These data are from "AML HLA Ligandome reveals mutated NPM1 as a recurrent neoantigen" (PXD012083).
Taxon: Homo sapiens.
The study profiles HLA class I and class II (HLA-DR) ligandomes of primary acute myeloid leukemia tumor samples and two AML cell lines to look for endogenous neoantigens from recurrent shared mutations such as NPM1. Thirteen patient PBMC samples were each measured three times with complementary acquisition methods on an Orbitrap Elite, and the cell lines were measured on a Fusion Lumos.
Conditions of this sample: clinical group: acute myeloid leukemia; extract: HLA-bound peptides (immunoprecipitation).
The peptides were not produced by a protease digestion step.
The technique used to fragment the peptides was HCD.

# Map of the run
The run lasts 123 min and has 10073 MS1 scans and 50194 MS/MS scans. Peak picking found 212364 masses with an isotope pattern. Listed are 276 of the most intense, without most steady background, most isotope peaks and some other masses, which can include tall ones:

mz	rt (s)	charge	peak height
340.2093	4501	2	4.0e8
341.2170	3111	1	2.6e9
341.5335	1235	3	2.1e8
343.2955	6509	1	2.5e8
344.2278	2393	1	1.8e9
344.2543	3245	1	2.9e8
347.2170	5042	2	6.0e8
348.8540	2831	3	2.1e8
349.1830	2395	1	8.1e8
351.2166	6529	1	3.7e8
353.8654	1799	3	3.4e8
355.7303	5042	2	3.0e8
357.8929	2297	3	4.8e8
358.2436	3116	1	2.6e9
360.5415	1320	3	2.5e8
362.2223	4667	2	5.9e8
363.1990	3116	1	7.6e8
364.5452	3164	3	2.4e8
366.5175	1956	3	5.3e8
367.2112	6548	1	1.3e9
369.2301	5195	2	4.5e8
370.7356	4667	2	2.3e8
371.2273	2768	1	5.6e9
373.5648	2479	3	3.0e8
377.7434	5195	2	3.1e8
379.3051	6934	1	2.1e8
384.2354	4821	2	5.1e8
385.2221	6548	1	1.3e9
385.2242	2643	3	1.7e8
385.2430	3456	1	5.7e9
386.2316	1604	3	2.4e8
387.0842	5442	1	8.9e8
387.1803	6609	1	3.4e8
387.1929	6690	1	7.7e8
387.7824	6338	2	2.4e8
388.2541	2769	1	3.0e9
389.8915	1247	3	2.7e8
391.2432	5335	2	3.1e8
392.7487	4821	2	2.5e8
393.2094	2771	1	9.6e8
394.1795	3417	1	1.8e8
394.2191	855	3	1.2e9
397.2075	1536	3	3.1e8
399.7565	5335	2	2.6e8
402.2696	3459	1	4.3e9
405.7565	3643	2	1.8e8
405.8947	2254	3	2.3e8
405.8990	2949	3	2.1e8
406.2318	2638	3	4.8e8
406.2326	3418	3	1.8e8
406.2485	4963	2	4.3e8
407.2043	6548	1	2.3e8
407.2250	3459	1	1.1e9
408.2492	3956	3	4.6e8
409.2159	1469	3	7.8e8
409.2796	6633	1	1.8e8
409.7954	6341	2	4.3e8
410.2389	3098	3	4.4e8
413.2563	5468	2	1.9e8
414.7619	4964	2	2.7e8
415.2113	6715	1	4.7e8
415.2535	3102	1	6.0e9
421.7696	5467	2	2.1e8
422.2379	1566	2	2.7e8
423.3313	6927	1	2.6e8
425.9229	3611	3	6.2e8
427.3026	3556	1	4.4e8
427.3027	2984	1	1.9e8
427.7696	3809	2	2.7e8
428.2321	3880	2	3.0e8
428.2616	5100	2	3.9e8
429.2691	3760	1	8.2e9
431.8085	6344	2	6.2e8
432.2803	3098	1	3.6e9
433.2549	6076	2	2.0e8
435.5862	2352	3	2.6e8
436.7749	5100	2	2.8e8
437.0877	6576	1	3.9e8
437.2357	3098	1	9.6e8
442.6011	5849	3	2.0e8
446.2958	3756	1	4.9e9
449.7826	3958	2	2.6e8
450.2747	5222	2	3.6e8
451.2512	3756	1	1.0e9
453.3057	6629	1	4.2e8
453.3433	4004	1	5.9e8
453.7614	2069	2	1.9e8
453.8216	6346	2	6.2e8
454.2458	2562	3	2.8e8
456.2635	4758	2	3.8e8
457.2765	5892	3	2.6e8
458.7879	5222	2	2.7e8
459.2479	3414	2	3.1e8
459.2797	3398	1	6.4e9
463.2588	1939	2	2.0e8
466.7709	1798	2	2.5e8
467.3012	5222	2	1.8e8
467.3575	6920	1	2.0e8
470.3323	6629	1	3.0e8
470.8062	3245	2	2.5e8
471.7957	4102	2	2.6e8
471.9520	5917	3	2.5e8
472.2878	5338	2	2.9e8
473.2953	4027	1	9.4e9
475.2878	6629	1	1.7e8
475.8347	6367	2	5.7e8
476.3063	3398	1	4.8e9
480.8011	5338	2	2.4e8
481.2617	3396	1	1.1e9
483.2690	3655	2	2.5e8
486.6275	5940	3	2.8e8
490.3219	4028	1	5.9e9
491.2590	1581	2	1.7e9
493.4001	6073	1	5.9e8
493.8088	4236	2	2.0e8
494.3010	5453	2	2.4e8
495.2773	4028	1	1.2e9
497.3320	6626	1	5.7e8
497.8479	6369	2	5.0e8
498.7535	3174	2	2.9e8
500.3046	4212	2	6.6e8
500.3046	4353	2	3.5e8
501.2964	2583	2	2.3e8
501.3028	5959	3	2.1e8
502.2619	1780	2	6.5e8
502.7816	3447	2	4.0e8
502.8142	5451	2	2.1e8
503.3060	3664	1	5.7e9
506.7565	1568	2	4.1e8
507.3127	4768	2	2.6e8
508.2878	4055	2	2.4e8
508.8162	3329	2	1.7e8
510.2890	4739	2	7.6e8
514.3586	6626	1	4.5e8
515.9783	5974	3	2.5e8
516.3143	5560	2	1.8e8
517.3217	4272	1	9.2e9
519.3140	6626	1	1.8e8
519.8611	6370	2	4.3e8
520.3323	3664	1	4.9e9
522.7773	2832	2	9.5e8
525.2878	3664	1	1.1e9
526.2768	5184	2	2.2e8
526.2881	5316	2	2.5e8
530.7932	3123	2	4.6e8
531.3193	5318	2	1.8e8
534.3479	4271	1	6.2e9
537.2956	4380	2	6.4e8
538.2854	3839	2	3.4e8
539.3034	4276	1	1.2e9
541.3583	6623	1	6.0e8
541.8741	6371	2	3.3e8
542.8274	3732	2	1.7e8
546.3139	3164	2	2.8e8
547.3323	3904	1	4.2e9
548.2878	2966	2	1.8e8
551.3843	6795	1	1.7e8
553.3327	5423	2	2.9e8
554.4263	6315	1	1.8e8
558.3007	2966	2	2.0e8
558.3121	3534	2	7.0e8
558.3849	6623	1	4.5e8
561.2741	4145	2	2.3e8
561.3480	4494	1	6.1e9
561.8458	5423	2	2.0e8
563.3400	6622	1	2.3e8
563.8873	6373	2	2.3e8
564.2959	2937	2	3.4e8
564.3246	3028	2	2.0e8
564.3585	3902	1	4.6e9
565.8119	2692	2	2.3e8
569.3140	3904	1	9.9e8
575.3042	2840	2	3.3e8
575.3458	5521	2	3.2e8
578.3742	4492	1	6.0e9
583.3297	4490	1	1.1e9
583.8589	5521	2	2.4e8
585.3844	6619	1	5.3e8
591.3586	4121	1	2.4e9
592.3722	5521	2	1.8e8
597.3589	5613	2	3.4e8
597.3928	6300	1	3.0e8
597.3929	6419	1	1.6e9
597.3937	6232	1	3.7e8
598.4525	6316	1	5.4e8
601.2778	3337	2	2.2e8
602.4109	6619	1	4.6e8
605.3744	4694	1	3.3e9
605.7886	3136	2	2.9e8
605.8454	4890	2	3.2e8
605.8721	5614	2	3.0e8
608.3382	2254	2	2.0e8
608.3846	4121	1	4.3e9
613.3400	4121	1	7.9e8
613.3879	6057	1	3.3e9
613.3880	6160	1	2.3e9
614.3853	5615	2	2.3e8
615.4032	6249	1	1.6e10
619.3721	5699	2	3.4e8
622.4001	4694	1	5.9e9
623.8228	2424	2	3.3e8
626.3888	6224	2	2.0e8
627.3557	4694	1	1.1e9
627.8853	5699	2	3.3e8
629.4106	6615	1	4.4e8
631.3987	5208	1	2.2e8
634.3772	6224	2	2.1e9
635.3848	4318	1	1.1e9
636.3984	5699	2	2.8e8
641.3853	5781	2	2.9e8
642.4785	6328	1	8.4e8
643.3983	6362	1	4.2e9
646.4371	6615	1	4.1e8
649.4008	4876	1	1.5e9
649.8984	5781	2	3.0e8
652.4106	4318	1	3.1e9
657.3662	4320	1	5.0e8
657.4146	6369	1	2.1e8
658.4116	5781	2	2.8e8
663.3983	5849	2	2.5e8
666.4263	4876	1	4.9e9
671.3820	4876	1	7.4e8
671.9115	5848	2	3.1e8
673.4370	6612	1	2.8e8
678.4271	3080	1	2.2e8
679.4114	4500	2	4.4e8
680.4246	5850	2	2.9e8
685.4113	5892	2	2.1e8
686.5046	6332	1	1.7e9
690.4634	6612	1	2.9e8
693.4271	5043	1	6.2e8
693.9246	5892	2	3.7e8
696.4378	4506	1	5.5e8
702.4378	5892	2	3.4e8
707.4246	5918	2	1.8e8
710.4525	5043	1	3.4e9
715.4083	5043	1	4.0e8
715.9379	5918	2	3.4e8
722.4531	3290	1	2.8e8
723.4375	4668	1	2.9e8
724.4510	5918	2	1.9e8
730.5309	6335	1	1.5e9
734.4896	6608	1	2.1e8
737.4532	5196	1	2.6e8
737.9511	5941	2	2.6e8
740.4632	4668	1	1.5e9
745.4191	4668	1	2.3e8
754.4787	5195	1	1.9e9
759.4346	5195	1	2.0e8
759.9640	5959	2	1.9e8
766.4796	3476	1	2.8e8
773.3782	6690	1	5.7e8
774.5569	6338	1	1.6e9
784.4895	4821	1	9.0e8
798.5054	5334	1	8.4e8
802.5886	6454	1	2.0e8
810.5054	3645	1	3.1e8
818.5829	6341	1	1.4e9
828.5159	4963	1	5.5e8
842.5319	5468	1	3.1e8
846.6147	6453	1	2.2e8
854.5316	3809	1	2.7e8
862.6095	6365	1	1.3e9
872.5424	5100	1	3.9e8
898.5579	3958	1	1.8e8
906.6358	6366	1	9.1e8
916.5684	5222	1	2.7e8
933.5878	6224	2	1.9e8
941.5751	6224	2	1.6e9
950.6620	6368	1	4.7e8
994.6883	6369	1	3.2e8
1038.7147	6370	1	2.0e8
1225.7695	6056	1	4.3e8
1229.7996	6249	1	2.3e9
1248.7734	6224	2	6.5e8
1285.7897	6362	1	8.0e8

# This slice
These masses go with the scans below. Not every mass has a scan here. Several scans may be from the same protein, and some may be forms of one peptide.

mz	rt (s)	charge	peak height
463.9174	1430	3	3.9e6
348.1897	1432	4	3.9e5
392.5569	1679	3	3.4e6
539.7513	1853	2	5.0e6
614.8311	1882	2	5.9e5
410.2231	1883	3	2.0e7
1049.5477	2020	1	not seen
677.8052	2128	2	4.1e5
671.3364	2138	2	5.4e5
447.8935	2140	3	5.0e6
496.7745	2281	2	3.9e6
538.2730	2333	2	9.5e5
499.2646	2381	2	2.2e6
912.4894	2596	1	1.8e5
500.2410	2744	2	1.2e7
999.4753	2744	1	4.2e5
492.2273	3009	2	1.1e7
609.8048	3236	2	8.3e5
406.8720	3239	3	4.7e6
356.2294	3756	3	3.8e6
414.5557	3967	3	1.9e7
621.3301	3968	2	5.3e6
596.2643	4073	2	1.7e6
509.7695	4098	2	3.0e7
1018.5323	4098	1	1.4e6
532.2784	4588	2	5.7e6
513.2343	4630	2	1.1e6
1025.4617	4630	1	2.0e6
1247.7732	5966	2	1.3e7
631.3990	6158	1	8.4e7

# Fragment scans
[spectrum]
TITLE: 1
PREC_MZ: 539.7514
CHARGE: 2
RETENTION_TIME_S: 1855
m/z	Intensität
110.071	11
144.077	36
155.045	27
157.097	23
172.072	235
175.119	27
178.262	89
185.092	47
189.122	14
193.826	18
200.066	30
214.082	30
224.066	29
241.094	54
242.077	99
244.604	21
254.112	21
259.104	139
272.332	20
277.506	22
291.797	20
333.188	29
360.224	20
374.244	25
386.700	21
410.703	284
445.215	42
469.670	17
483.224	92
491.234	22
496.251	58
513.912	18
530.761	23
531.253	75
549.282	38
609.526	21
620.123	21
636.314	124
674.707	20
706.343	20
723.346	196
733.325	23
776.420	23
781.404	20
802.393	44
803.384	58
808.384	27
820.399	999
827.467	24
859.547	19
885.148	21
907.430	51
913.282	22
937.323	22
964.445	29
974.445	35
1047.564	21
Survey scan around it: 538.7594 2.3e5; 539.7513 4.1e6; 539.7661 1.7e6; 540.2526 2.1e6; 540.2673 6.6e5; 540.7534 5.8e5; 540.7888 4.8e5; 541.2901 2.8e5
Top hit: NGSPSSCIASR (confidence 99%)
Source protein: Ankyrin repeat domain-containing protein 10 (ANKRD10, Q9NXR5)
Labelled peaks: 175.119 -> y1; 333.188 -> y3; 549.282 -> y5; 636.314 -> y6; 723.346 -> y7; 820.399 -> y8; 410.703 -> y8(2+); 907.430 -> y9; 964.445 -> y10; 172.072 -> b2; 259.104 -> b3; 802.393 -> y8-H2O; 445.215 -> y9-H2O(2+); 155.045 -> b2-NH3; 241.094 -> b3-H2O; 242.077 -> b3-NH3; 144.077 -> a2; 157.097 -> int. SP-CO; 185.092 -> int. SP

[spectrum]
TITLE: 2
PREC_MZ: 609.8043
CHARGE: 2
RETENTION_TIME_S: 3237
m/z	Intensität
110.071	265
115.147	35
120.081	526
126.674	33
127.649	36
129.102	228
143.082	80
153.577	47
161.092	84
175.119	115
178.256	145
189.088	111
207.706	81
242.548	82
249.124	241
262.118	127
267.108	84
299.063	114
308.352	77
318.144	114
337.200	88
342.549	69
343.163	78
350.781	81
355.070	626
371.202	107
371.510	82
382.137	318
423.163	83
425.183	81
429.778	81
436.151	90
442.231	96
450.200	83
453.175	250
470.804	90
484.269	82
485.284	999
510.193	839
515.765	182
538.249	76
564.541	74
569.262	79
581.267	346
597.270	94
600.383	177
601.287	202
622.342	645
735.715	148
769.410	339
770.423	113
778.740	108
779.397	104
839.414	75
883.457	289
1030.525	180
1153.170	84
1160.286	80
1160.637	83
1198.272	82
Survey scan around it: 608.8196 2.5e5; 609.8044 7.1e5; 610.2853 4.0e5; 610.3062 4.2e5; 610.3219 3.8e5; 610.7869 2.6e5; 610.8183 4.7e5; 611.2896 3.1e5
Top hit: STFNFHPNVR (confidence 99%)
Source protein: U5 small nuclear ribonucleoprotein 200 kDa helicase (SNRNP200, O75643)
Labelled peaks: 175.119 -> y1; 485.284 -> y4; 622.342 -> y5; 769.410 -> y6; 883.457 -> y7; 442.231 -> y7(2+); 1030.525 -> y8; 515.765 -> y8(2+); 189.088 -> b2; 450.200 -> b4; 597.270 -> b5; 371.202 -> y3-NH3; 318.144 -> b3-H2O; 161.092 -> a2; 601.287 -> parent-NH3(2+); 249.124 -> int. TF; 262.118 -> int. FN; 110.071 -> imm. H; 120.081 -> imm. F

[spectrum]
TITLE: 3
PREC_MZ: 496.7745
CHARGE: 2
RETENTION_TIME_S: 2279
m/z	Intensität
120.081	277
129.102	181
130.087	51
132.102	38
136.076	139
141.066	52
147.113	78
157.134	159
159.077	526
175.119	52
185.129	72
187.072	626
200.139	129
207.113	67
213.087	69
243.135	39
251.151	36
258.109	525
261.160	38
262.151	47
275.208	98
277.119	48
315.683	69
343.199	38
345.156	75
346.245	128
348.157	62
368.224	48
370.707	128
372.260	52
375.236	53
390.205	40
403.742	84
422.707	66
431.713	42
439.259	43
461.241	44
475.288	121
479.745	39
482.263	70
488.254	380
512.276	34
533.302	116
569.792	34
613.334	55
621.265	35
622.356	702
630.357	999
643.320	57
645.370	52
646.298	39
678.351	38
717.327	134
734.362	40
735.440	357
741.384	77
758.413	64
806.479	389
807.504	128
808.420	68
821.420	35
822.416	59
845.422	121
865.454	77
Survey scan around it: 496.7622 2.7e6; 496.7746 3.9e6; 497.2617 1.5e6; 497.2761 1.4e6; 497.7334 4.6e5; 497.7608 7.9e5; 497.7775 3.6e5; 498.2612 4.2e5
Top hit: DAAIFEAKK (confidence 99%)
Source protein: Squalene monooxygenase (SQLE, Q14534)
Labelled peaks: 147.113 -> y1; 275.208 -> y2; 346.245 -> y3; 475.288 -> y4; 622.356 -> y5; 735.440 -> y6; 368.224 -> y6(2+); 806.479 -> y7; 403.742 -> y7(2+); 439.259 -> y8(2+); 187.072 -> b2; 258.109 -> b3; 129.102 -> y1-H2O; 130.087 -> y1-NH3; 159.077 -> a2; 157.134 -> int. AI-CO; 185.129 -> int. AI; 200.139 -> int. AK; 261.160 -> int. IF; 277.119 -> int. FE; 348.157 -> int. FEA; 390.205 -> int. IFE; 461.241 -> int. AIFE; 120.081 -> imm. F

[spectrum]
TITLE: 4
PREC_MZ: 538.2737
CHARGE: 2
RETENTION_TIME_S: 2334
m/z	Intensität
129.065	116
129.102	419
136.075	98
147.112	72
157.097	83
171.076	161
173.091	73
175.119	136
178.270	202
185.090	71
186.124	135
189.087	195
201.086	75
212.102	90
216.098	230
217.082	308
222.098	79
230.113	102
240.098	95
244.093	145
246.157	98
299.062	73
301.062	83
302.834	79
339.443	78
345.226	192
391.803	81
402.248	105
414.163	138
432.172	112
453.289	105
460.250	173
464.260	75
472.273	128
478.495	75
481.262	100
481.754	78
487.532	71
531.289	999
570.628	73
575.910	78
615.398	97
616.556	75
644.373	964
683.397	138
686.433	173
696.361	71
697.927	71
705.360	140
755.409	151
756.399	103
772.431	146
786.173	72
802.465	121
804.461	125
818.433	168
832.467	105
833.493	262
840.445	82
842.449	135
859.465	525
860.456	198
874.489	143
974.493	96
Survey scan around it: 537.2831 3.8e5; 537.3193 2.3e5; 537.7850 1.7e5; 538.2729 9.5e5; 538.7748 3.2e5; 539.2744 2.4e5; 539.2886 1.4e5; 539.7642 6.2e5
Top hit: TDSQIADVAR (confidence 99%)
Source protein: U5 small nuclear ribonucleoprotein 200 kDa helicase (SNRNP200, O75643)
Labelled peaks: 175.119 -> y1; 246.157 -> y2; 345.226 -> y3; 460.250 -> y4; 531.289 -> y5; 644.373 -> y6; 772.431 -> y7; 859.465 -> y8; 974.493 -> y9; 217.082 -> b2; 432.172 -> b4; 755.409 -> y7-NH3; 414.163 -> b4-H2O; 189.087 -> a2; 216.098 -> int. SQ

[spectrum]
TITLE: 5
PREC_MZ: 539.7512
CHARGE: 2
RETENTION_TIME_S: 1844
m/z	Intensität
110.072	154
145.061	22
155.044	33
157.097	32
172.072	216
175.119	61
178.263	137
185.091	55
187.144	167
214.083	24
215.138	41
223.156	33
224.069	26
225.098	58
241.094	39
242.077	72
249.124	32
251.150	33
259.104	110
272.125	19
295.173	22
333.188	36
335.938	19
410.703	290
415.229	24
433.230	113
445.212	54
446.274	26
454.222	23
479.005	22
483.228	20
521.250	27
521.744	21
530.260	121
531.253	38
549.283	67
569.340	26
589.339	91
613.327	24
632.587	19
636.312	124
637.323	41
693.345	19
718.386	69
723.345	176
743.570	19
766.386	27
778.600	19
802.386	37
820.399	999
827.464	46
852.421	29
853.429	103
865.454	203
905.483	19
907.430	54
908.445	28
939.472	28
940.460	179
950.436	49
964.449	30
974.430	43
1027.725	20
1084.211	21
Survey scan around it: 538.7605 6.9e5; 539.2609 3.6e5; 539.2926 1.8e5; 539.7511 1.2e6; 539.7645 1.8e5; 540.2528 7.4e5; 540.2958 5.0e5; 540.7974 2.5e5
The same precursor as scan 1 and at about the same time. The peaks in common include scan 1's y3, y5, y6, y7, y8, y8(2+), y9 and y10.
Top hit: NGSPSSCIASR (confidence 99%)
Source protein: Ankyrin repeat domain-containing protein 10 (ANKRD10, Q9NXR5)
Labelled peaks: 175.119 -> y1; 333.188 -> y3; 446.274 -> y4; 549.283 -> y5; 636.312 -> y6; 723.345 -> y7; 820.399 -> y8; 410.703 -> y8(2+); 907.430 -> y9; 454.222 -> y9(2+); 964.449 -> y10; 172.072 -> b2; 259.104 -> b3; 802.386 -> y8-H2O; 445.212 -> y9-H2O(2+); 155.044 -> b2-NH3; 241.094 -> b3-H2O; 242.077 -> b3-NH3; 145.061 -> int. GS; 157.097 -> int. SP-CO; 185.091 -> int. SP; 272.125 -> int. SPS

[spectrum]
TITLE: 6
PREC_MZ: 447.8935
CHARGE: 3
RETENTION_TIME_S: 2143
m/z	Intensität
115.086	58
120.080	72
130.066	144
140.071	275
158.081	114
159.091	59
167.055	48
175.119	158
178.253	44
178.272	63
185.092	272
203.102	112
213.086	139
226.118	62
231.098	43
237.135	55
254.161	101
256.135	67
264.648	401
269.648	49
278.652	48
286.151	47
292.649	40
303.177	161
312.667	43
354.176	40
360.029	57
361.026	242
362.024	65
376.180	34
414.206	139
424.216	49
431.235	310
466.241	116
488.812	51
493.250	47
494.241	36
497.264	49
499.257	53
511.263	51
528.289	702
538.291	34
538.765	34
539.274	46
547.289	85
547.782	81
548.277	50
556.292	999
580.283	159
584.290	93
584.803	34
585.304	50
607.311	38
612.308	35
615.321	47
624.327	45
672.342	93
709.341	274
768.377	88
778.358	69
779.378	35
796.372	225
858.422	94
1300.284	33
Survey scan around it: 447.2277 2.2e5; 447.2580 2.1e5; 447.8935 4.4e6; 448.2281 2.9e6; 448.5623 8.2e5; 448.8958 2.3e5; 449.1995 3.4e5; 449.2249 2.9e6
Top hit: ETPRWGSPQQR (confidence 99%)
Source protein: GRB2-associated-binding protein 2 (GAB2, Q9UQC2)
Labelled peaks: 175.119 -> y1; 303.177 -> y2; 431.235 -> y3; 528.289 -> y4; 264.648 -> y4(2+); 615.321 -> y5; 672.342 -> y6; 858.422 -> y7; 556.292 -> y9(2+); 231.098 -> b2; 286.151 -> y2-NH3; 414.206 -> y3-NH3; 511.263 -> y4-NH3; 256.135 -> y4-NH3(2+); 499.257 -> y8-NH3(2+); 547.289 -> y9-H2O(2+); 547.782 -> y9-NH3(2+); 213.086 -> b2-H2O; 466.241 -> b4-H2O; 709.341 -> b6-H2O; 796.372 -> b7-H2O; 203.102 -> a2; 185.092 -> int. SP; 226.118 -> int. PQ; 254.161 -> int. PR; 354.176 -> int. PQQ; 497.264 -> int. PRWG; 584.290 -> int. PRWGS; 159.091 -> imm. W

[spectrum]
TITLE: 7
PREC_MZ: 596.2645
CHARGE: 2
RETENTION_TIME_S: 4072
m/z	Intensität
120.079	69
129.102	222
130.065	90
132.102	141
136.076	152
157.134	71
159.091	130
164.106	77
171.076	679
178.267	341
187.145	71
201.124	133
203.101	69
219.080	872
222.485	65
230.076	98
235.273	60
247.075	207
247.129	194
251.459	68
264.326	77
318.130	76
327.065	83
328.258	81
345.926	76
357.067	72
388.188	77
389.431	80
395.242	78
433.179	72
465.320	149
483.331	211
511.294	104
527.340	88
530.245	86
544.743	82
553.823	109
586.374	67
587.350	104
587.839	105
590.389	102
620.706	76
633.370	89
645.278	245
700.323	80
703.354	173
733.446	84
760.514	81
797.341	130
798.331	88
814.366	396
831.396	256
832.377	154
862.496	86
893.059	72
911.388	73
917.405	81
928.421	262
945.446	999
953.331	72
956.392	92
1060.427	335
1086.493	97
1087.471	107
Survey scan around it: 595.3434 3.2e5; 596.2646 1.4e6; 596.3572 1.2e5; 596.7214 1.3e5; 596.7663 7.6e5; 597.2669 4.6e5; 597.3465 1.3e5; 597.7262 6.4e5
Top hit: DMNQRWNDL (confidence 99%)
Source protein: Utrophin (UTRN, P46939)
Labelled peaks: 132.102 -> y1; 247.129 -> y2; 703.354 -> y5; 945.446 -> y7; 247.075 -> b2; 645.278 -> b5; 1060.427 -> b8; 928.421 -> y7-NH3; 219.080 -> a2; 159.091 -> imm. W

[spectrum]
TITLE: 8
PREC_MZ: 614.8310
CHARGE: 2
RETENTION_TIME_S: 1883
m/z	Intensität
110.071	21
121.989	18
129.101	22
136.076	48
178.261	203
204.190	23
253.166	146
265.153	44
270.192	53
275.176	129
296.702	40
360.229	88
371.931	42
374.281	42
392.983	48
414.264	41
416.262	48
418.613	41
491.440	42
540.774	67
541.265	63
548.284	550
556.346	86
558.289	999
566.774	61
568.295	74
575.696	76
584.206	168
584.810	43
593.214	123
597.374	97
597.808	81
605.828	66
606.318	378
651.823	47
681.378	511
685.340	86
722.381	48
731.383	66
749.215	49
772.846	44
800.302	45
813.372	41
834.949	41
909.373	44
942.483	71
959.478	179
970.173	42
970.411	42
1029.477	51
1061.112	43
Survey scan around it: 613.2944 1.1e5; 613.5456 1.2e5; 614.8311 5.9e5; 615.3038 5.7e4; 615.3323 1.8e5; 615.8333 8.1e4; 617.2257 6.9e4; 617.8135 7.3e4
Top hit: LRYDHQQRL (confidence 98%)
Source protein: Casein kinase II subunit alpha' (CSNK2A2, P19784)
Labelled peaks: 416.262 -> y3; 681.378 -> y5; 959.478 -> y7; 558.289 -> y8(2+); 270.192 -> b2; 548.284 -> b4; 685.340 -> b5; 253.166 -> b2-NH3; 540.774 -> b8-NH3(2+); 605.828 -> parent-H2O(2+); 606.318 -> parent-NH3(2+); 110.071 -> imm. H; 136.076 -> imm. Y

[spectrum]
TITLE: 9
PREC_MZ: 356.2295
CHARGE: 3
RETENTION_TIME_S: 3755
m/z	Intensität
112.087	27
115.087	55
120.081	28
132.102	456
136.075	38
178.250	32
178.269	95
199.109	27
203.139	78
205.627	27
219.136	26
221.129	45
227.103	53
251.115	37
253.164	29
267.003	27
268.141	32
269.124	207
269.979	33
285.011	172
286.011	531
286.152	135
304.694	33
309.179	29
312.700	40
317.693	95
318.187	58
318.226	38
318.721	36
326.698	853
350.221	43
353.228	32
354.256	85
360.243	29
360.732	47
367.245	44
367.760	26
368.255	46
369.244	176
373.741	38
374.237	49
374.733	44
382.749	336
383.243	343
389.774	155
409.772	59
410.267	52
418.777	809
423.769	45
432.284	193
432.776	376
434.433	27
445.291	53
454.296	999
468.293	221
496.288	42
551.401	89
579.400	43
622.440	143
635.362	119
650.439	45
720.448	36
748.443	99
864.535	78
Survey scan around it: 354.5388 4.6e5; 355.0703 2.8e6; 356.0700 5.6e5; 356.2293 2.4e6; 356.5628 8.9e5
Top hit: ERPIRIVAL (confidence 99%)
Source protein: U5 small nuclear ribonucleoprotein 200 kDa helicase (SNRNP200, O75643)
Labelled peaks: 132.102 -> y1; 203.139 -> y2; 286.152 -> b2; 496.288 -> b4; 326.698 -> b5(2+); 383.243 -> b6(2+); 864.535 -> b7; 432.776 -> b7(2+); 468.293 -> b8(2+); 382.749 -> y7-NH3(2+); 268.141 -> b2-H2O; 269.124 -> b2-NH3; 635.362 -> b5-NH3; 317.693 -> b5-H2O(2+); 318.187 -> b5-NH3(2+); 748.443 -> b6-NH3; 374.237 -> b6-H2O(2+); 374.733 -> b6-NH3(2+); 423.769 -> b7-H2O(2+); 350.221 -> parent-H2O(3+); 367.245 -> int. RPI; 579.400 -> int. PIRIV; 650.439 -> int. PIRIVA; 112.087 -> imm. R-NH3

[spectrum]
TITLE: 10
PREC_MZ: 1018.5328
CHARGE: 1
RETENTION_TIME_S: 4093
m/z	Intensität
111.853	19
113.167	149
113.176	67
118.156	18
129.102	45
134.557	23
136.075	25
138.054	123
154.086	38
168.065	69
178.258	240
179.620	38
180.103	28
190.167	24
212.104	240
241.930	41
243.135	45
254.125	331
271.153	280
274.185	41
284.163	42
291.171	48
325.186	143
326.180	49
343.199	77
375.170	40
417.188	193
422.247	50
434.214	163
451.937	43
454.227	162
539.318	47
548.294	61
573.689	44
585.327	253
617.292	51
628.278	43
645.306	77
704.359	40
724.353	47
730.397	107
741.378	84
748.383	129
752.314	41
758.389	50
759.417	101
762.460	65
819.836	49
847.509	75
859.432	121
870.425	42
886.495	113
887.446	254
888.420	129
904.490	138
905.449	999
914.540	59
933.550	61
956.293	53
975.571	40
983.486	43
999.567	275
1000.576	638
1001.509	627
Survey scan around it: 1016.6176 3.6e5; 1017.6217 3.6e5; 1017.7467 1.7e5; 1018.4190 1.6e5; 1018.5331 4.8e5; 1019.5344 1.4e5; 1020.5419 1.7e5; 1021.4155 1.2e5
Top hit: NRYPNIEL (confidence 99%)
Source protein: U5 small nuclear ribonucleoprotein 200 kDa helicase (SNRNP200, O75643)
Labelled peaks: 585.327 -> y5; 748.383 -> y6; 904.490 -> y7; 271.153 -> b2; 434.214 -> b3; 645.306 -> b5; 758.389 -> b6; 887.446 -> b7; 243.135 -> y2-H2O; 886.495 -> y7-H2O; 628.278 -> b5-NH3; 741.378 -> b6-NH3; 870.425 -> b7-NH3; 730.397 -> a6; 1001.509 -> parent-NH3; 325.186 -> int. PNI; 454.227 -> int. PNIE; 136.075 -> imm. Y

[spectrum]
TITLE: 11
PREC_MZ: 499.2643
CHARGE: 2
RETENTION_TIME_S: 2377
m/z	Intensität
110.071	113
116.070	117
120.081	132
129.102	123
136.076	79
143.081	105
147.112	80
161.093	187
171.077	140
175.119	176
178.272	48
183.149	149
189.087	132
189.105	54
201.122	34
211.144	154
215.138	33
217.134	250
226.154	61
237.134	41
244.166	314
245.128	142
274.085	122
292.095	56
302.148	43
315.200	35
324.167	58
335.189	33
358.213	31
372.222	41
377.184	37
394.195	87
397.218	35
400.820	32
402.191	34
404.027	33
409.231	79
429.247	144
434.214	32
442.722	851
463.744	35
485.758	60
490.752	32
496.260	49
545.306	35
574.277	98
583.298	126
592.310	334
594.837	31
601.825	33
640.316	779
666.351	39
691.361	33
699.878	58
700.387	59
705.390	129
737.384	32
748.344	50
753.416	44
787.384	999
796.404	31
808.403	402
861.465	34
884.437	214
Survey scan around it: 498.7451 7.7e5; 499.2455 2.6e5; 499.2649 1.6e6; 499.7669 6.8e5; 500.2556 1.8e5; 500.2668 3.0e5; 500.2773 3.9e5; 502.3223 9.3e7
Top hit: LPFGSSPHR (confidence 99%)
Source protein: Osteopetrosis-associated transmembrane protein 1 (OSTM1, Q86WC4)
Labelled peaks: 175.119 -> y1; 409.231 -> y3; 496.260 -> y4; 583.298 -> y5; 640.316 -> y6; 787.384 -> y7; 394.195 -> y7(2+); 884.437 -> y8; 442.722 -> y8(2+); 211.144 -> b2; 358.213 -> b3; 183.149 -> a2; 490.752 -> parent-NH3(2+); 217.134 -> int. PF-CO; 245.128 -> int. PF; 302.148 -> int. PFG; 110.071 -> imm. H; 120.081 -> imm. F
Likely also present: STCIYGGAPK, charge 2, m/z 498.74; its peaks: 147.112 -> y1; 189.087 -> b2; 244.166 -> y2; 292.095 -> b3; 315.200 -> y3; 372.222 -> y4; 429.247 -> y5; 592.310 -> y6; 705.390 -> y7; 808.403 -> y8

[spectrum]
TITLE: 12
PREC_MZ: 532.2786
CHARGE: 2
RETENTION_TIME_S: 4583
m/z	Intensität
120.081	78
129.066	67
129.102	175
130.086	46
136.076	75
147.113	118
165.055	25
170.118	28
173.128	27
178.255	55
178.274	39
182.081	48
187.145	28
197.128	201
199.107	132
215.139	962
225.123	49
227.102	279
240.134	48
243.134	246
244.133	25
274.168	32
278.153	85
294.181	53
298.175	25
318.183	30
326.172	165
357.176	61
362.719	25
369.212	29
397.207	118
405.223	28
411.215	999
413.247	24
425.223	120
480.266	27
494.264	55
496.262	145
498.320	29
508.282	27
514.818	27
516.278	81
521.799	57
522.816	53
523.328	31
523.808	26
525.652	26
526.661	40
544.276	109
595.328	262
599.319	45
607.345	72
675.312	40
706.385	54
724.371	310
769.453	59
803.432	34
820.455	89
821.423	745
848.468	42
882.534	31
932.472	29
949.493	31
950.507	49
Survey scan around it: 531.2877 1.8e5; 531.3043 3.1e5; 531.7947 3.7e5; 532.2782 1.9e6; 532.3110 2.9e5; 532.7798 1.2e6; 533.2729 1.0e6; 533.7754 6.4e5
Top hit: EIPEVAFMK (confidence 99%)
Source protein: Nuclear RNA export factor 1 (NXF1, Q9UBU9)
Labelled peaks: 147.113 -> y1; 278.153 -> y2; 425.223 -> y3; 496.262 -> y4; 595.328 -> y5; 724.371 -> y6; 821.423 -> y7; 411.215 -> y7(2+); 243.134 -> b2; 129.102 -> y1-H2O; 130.086 -> y1-NH3; 225.123 -> b2-H2O; 215.139 -> a2; 199.107 -> int. PE-CO; 227.102 -> int. PE; 318.183 -> int. VAF; 326.172 -> int. PEV; 397.207 -> int. PEVA; 544.276 -> int. PEVAF; 120.081 -> imm. F

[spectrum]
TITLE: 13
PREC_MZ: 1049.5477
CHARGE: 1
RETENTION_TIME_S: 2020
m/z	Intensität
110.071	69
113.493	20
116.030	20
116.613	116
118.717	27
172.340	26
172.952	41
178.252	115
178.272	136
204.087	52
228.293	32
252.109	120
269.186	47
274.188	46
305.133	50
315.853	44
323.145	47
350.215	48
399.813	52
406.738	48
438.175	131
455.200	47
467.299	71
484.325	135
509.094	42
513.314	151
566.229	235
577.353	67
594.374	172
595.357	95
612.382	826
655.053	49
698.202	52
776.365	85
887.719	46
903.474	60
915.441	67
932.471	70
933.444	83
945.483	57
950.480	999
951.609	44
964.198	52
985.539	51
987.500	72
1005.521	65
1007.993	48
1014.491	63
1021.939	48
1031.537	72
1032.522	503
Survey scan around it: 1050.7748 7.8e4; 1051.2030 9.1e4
Top hit: HNADQPLRV (confidence 99%)
Source protein: Eukaryotic translation initiation factor 3 subunit C-like protein (EIF3CL, B5ME19) (or a close relative)
Labelled peaks: 274.188 -> y2; 484.325 -> y4; 612.382 -> y5; 252.109 -> b2; 323.145 -> b3; 438.175 -> b4; 566.229 -> b5; 776.365 -> b7; 932.471 -> b8; 467.299 -> y4-NH3; 595.357 -> y5-NH3; 915.441 -> b8-NH3; 1031.537 -> parent-H2O; 1032.522 -> parent-NH3; 110.071 -> imm. H

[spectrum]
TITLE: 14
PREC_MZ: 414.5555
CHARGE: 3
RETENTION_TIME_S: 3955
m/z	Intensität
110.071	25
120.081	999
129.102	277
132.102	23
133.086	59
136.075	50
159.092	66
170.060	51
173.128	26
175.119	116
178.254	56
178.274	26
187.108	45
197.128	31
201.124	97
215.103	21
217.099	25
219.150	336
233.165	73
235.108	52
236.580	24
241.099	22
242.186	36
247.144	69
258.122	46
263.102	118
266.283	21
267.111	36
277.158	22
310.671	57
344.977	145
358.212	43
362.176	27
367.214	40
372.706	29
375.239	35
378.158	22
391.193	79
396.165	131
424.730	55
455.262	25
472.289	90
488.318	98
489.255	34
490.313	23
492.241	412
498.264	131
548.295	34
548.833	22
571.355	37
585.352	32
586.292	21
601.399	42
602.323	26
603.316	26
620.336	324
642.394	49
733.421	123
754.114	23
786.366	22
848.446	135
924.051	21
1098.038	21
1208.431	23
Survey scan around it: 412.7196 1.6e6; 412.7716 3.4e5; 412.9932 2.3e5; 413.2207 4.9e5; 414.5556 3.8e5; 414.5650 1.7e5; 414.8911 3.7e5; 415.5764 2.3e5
Top hit: FVFDIKTSER (confidence 99%)
Source protein: GRB2-associated-binding protein 2 (GAB2, Q9UQC2)
Labelled peaks: 175.119 -> y1; 391.193 -> y3; 492.241 -> y4; 620.336 -> y5; 310.671 -> y5(2+); 733.421 -> y6; 367.214 -> y6(2+); 848.446 -> y7; 424.730 -> y7(2+); 498.264 -> y8(2+); 247.144 -> b2; 602.323 -> y5-H2O; 603.316 -> y5-NH3; 358.212 -> y6-H2O(2+); 489.255 -> y8-H2O(2+); 219.150 -> a2; 235.108 -> int. FD-CO; 242.186 -> int. IK; 263.102 -> int. FD; 120.081 -> imm. F

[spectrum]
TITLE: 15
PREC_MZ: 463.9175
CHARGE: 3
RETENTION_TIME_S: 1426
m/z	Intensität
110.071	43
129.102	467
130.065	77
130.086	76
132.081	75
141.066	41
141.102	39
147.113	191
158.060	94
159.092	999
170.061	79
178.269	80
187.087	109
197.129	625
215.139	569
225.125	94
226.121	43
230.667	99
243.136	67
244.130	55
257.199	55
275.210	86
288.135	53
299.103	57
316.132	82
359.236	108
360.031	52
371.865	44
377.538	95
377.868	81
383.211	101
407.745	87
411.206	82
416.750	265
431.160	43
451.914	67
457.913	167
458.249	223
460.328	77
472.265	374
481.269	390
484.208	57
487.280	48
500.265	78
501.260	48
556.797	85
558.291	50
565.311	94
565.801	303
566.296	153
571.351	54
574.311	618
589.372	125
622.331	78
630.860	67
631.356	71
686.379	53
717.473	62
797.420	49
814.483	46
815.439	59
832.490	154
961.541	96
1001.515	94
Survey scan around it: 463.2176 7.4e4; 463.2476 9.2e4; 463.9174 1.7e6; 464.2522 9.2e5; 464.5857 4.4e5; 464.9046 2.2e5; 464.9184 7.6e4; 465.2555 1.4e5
Top hit: ELWEDKEGKKK (confidence 99%)
Source protein: Eukaryotic translation initiation factor 3 subunit C-like protein (EIF3CL, B5ME19) (or a close relative)
Labelled peaks: 147.113 -> y1; 275.210 -> y2; 460.328 -> y4; 230.667 -> y4(2+); 589.372 -> y5; 717.473 -> y6; 359.236 -> y6(2+); 832.490 -> y7; 416.750 -> y7(2+); 961.541 -> y8; 481.269 -> y8(2+); 574.311 -> y9(2+); 383.211 -> y9(3+); 630.860 -> y10(2+); 243.136 -> b2; 622.331 -> b10(2+); 129.102 -> y1-H2O; 130.086 -> y1-NH3; 257.199 -> y2-H2O; 571.351 -> y5-H2O; 814.483 -> y7-H2O; 407.745 -> y7-H2O(2+); 472.265 -> y8-H2O(2+); 565.311 -> y9-H2O(2+); 565.801 -> y9-NH3(2+); 225.125 -> b2-H2O; 411.206 -> b3-H2O; 215.139 -> a2; 457.913 -> parent-H2O(3+); 458.249 -> parent-NH3(3+); 244.130 -> int. DK; 288.135 -> int. WE-CO; 316.132 -> int. WE; 431.160 -> int. WED; 159.092 -> imm. W

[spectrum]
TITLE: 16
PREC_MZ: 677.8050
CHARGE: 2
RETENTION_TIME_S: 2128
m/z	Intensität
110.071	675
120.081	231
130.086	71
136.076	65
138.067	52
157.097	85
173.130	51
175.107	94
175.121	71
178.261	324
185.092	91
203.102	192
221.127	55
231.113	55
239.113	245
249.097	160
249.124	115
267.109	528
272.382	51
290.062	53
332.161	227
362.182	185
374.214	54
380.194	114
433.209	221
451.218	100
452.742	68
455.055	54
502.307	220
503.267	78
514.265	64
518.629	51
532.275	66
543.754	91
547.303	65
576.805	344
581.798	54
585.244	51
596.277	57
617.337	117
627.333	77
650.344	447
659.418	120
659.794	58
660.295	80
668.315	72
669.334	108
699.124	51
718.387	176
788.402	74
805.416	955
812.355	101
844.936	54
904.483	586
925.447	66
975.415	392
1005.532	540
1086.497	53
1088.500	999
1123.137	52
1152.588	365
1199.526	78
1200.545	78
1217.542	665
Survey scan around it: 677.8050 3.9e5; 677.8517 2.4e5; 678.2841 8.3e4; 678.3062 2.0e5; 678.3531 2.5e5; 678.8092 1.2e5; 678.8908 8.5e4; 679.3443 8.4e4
Top hit: HEIYTRDGNSY (confidence 99%)
Source protein: Lymphocyte antigen 75 (LY75, O60449)
Labelled peaks: 812.355 -> y7; 975.415 -> y8; 1088.500 -> y9; 1217.542 -> y10; 267.109 -> b2; 380.194 -> b3; 1086.497 -> b9; 543.754 -> b9(2+); 1199.526 -> y10-H2O; 249.097 -> b2-H2O; 362.182 -> b3-H2O; 239.113 -> a2; 110.071 -> imm. H; 136.076 -> imm. Y
Likely also present: TTFTVSTDKAQR, charge 2, m/z 677.85; its peaks: 203.102 -> b2; 374.214 -> y3; 451.218 -> b4; 502.307 -> y4; 617.337 -> y5; 718.387 -> y6; 805.416 -> y7; 904.483 -> y8; 1005.532 -> y9

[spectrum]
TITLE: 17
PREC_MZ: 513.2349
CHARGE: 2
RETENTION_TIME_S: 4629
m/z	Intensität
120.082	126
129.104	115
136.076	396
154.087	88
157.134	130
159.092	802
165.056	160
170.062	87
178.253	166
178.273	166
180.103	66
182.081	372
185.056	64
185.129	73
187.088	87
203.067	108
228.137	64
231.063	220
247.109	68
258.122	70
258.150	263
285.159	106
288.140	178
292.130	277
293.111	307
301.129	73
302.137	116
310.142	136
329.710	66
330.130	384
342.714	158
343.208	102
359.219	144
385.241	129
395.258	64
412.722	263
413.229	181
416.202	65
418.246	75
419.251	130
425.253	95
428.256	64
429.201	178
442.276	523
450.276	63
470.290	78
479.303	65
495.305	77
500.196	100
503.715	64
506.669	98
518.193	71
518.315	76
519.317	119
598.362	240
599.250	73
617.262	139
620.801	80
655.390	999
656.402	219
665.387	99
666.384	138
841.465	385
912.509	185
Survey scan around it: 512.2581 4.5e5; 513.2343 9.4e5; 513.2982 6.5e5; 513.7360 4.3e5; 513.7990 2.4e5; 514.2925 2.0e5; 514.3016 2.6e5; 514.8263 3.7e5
Top hit: DDVVMGVQY (confidence 99%)
Source protein: Squalene monooxygenase (SQLE, Q14534)
Labelled peaks: 182.081 -> y1; 310.142 -> y2; 231.063 -> b2; 330.130 -> b3; 429.201 -> b4; 617.262 -> b6; 292.130 -> y2-H2O; 293.111 -> y2-NH3; 599.250 -> b6-H2O; 203.067 -> a2; 302.137 -> a3; 285.159 -> int. GVQ; 288.140 -> int. VMG; 416.202 -> int. MGVQ; 136.076 -> imm. Y

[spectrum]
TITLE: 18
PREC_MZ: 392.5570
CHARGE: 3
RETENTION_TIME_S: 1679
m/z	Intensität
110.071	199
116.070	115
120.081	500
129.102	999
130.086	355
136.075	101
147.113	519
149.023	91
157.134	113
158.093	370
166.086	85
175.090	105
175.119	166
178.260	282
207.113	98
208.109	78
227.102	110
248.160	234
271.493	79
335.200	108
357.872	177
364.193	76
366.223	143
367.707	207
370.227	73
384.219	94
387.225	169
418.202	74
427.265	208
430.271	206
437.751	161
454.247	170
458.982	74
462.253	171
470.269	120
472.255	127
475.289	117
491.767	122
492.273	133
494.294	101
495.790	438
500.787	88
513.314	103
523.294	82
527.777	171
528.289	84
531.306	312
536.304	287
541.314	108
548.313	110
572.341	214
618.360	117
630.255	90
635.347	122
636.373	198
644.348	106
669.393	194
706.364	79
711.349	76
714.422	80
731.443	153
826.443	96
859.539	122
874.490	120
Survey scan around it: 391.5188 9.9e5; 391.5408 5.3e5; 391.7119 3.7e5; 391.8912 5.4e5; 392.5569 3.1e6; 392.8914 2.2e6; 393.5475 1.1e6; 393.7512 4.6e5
Top hit: NAMKIRDVTK (confidence 99%)
Source protein: Eukaryotic translation initiation factor 3 subunit C-like protein (EIF3CL, B5ME19) (or a close relative)
Labelled peaks: 147.113 -> y1; 248.160 -> y2; 462.253 -> y4; 618.360 -> y5; 731.443 -> y6; 366.223 -> y6(2+); 859.539 -> y7; 430.271 -> y7(2+); 495.790 -> y8(2+); 531.306 -> y9(2+); 714.422 -> b6; 129.102 -> y1-H2O; 130.086 -> y1-NH3; 116.070 -> y2-NH3(2+); 158.093 -> a2; 513.314 -> int. KIRD

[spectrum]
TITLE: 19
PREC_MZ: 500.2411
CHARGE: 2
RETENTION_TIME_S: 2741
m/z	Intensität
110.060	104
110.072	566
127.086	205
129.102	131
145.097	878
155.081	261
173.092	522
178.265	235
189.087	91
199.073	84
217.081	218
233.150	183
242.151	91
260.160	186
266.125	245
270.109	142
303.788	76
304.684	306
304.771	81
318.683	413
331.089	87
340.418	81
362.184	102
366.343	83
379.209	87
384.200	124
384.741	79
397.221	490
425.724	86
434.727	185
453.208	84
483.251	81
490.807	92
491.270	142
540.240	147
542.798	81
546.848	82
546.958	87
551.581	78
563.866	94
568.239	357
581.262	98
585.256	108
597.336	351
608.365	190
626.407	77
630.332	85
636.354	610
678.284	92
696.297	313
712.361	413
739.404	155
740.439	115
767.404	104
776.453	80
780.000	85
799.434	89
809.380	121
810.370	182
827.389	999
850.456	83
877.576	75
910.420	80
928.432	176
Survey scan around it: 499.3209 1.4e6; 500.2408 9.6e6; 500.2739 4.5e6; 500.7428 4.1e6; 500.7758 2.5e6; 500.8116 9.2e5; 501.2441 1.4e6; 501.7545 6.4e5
Top hit: ATDDSLHQL (confidence 99%)
Source protein: Squalene monooxygenase (SQLE, Q14534)
Labelled peaks: 260.160 -> y2; 397.221 -> y3; 597.336 -> y5; 712.361 -> y6; 827.389 -> y7; 928.432 -> y8; 173.092 -> b2; 242.151 -> y2-H2O; 379.209 -> y3-H2O; 809.380 -> y7-H2O; 810.370 -> y7-NH3; 910.420 -> y8-H2O; 155.081 -> b2-H2O; 270.109 -> b3-H2O; 585.256 -> b6-H2O; 145.097 -> a2; 189.087 -> int. TD-CO; 199.073 -> int. TD-H2O; 217.081 -> int. TD; 266.125 -> int. HQ; 453.208 -> int. DSLH; 110.072 -> imm. H

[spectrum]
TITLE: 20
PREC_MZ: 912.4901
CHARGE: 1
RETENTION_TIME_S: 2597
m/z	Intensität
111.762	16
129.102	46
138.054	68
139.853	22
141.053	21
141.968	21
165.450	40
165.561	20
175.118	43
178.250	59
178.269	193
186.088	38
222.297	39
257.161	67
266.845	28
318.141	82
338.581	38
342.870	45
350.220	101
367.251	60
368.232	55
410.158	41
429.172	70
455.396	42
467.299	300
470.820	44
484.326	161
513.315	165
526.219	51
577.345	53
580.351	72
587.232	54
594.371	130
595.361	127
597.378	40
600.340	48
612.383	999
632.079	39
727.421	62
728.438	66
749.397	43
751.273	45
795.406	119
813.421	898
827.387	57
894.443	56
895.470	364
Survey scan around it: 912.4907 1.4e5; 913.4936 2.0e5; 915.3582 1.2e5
Relative to scan 13, this peptide measures about 137.06 Da lighter. Recurring here: scan 13's y4 and y5. Shifted by that mass: scan 13's b3 to 186.088 (b2 here), b5 to 429.172 (b4 here), b8 to 795.406 (b7 here).
Top hit: NADQPLRV (confidence 99%)
Source protein: Eukaryotic translation initiation factor 3 subunit C-like protein (EIF3CL, B5ME19) (or a close relative)
Labelled peaks: 484.326 -> y4; 612.383 -> y5; 727.421 -> y6; 186.088 -> b2; 429.172 -> b4; 526.219 -> b5; 795.406 -> b7; 467.299 -> y4-NH3; 595.361 -> y5-NH3; 895.470 -> parent-NH3

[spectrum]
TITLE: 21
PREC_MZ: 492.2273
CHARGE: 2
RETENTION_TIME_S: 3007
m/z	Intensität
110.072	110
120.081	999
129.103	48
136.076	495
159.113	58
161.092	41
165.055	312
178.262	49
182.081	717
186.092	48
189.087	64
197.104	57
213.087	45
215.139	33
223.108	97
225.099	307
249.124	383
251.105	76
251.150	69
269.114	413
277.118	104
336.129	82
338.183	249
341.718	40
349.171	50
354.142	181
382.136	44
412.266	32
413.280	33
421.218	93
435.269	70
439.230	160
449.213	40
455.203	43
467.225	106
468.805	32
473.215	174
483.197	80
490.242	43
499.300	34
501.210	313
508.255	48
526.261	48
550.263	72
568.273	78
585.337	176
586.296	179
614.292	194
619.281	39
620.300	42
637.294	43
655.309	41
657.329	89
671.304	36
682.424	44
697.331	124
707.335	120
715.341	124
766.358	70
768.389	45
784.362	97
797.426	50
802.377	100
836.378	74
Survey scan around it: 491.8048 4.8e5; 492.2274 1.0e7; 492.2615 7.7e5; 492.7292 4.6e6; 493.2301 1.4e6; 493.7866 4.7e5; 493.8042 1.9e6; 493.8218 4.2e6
Top hit: FESHITSY (confidence 99%)
Source protein: Eukaryotic translation initiation factor 3 subunit C-like protein (EIF3CL, B5ME19) (or a close relative)
Labelled peaks: 182.081 -> y1; 269.114 -> y2; 620.300 -> y5; 707.335 -> y6; 836.378 -> y7; 277.118 -> b2; 501.210 -> b4; 251.105 -> b4(2+); 614.292 -> b5; 715.341 -> b6; 802.377 -> b7; 483.197 -> b4-H2O; 697.331 -> b6-H2O; 349.171 -> b6-H2O(2+); 784.362 -> b7-H2O; 249.124 -> a2; 473.215 -> a4; 586.296 -> a5; 161.092 -> int. TS-CO; 189.087 -> int. TS; 197.104 -> int. SH-CO; 215.139 -> int. IT; 225.099 -> int. SH; 251.150 -> int. HI; 336.129 -> int. ESH-H2O; 338.183 -> int. SHI; 354.142 -> int. ESH; 439.230 -> int. SHIT; 467.225 -> int. ESHI; 110.072 -> imm. H; 120.081 -> imm. F; 136.076 -> imm. Y

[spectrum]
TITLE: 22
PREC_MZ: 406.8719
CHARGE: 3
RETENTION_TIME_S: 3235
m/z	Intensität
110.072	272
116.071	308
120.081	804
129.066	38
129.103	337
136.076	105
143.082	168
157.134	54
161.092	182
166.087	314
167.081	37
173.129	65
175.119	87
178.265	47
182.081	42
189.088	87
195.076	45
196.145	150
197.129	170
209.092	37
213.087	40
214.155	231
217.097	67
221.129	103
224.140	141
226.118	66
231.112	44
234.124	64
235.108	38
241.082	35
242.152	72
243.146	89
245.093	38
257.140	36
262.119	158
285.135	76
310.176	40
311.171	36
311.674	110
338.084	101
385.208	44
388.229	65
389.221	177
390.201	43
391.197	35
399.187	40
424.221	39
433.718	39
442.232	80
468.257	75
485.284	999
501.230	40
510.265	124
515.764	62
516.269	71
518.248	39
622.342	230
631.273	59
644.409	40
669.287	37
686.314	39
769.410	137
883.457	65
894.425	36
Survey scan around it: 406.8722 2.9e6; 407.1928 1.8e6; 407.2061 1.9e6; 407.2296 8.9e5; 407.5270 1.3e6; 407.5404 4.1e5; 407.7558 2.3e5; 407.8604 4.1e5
The same neutral mass as scan 2, in a different charge state and at about the same time. The peaks in common include that scan's b2, y1, y4, y5, y6, y7, y7(2+) and y8(2+).
Top hit: STFNFHPNVR (confidence 99%)
Source protein: U5 small nuclear ribonucleoprotein 200 kDa helicase (SNRNP200, O75643)
Labelled peaks: 175.119 -> y1; 388.229 -> y3; 485.284 -> y4; 243.146 -> y4(2+); 622.342 -> y5; 311.674 -> y5(2+); 769.410 -> y6; 385.208 -> y6(2+); 883.457 -> y7; 442.232 -> y7(2+); 515.764 -> y8(2+); 189.088 -> b2; 468.257 -> y4-NH3; 433.718 -> y7-NH3(2+); 161.092 -> a2; 234.124 -> int. FN-CO; 257.140 -> int. FH-CO; 262.119 -> int. FN; 285.135 -> int. FH; 311.171 -> int. PNV; 110.072 -> imm. H; 120.081 -> imm. F; 516.269 -> y8(2+) 13C

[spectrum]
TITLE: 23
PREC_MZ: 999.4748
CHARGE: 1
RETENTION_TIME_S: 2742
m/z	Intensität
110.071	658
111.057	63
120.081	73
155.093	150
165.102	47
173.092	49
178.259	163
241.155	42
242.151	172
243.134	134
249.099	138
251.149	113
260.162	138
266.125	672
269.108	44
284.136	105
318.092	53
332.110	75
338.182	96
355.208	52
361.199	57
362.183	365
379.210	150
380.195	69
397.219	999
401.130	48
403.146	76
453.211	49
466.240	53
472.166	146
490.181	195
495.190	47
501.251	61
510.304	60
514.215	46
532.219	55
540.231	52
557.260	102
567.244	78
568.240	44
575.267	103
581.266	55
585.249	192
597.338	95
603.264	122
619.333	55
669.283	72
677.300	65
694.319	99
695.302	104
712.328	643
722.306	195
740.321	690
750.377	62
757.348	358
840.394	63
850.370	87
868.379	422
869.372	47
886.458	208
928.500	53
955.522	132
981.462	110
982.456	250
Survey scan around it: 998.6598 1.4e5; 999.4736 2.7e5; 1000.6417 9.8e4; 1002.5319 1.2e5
Same neutral mass as scan 19, in a different charge state and at about the same time. The peaks in common include scan 19's b2, y2, y3 and y5.
Top hit: ATDDSLHQL (confidence 99%)
Source protein: Squalene monooxygenase (SQLE, Q14534)
Labelled peaks: 260.162 -> y2; 397.219 -> y3; 510.304 -> y4; 597.338 -> y5; 173.092 -> b2; 403.146 -> b4; 490.181 -> b5; 603.264 -> b6; 740.321 -> b7; 868.379 -> b8; 242.151 -> y2-H2O; 379.210 -> y3-H2O; 472.166 -> b5-H2O; 585.249 -> b6-H2O; 722.306 -> b7-H2O; 850.370 -> b8-H2O; 575.267 -> a6; 712.328 -> a7; 981.462 -> parent-H2O; 982.456 -> parent-NH3; 251.149 -> int. LH; 266.125 -> int. HQ; 318.092 -> int. DDS; 332.110 -> int. TDD; 338.182 -> int. SLH; 453.211 -> int. DSLH; 466.240 -> int. SLHQ; 110.071 -> imm. H

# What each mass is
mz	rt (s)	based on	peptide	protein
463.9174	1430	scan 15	ELWEDKEGKKK	EIF3CL (or a close relative)
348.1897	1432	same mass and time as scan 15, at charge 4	ELWEDKEGKKK	EIF3CL (or a close relative)
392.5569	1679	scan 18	NAMKIRDVTK	EIF3CL (or a close relative)
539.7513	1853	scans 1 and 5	NGSPSSCIASR	ANKRD10
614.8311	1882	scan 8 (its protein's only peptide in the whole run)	LRYDHQQRL	CSNK2A2 (rests on one peptide)
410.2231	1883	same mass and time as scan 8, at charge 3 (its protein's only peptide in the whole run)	LRYDHQQRL	CSNK2A2 (rests on one peptide)
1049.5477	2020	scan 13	HNADQPLRV	EIF3CL (or a close relative)
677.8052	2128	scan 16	HEIYTRDGNSY	LY75
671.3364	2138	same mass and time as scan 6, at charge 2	ETPRWGSPQQR	GAB2
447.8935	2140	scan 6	ETPRWGSPQQR	GAB2
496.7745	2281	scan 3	DAAIFEAKK	SQLE
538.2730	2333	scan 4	TDSQIADVAR	SNRNP200
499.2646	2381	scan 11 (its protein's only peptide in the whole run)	LPFGSSPHR	OSTM1 (rests on one peptide)
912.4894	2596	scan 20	NADQPLRV	EIF3CL (or a close relative)
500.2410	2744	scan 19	ATDDSLHQL	SQLE
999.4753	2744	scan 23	ATDDSLHQL	SQLE
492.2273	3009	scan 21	FESHITSY	EIF3CL (or a close relative)
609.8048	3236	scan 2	STFNFHPNVR	SNRNP200
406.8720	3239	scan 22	STFNFHPNVR	SNRNP200
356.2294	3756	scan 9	ERPIRIVAL	SNRNP200
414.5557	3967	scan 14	FVFDIKTSER	GAB2
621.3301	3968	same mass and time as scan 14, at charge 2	FVFDIKTSER	GAB2
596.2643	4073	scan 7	DMNQRWNDL	UTRN
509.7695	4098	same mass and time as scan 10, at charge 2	NRYPNIEL	SNRNP200
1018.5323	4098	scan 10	NRYPNIEL	SNRNP200
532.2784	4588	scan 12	EIPEVAFMK	NXF1
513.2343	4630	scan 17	DDVVMGVQY	SQLE
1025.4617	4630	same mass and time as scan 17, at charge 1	DDVVMGVQY	SQLE
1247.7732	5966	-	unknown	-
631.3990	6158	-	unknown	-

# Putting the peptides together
- Scans 2, 4, 9, 10 and 22: 4 peptides of U5 small nuclear ribonucleoprotein 200 kDa helicase (SNRNP200, O75643). These scans cover residues 1482-1490, 1510-1519, 2000-2009 and 2012-2019 of its 2136 residues.
- Scans 3, 17, 19 and 23: 3 peptides of Squalene monooxygenase (SQLE, Q14534). These scans cover residues 257-265, 444-452 and 479-487 of its 574 residues.
- Scans 6 and 14: 2 peptides of GRB2-associated-binding protein 2 (GAB2, Q9UQC2). These scans cover residues 84-93 and 362-372 of its 676 residues.
- Scans 13, 15, 18, 20 and 21: 5 peptides of Eukaryotic translation initiation factor 3 subunit C-like protein (EIF3CL, B5ME19). These scans cover residues 69-78, 119-129, 152-159 and 433-441 of its 914 residues. Each could also come from a close relative.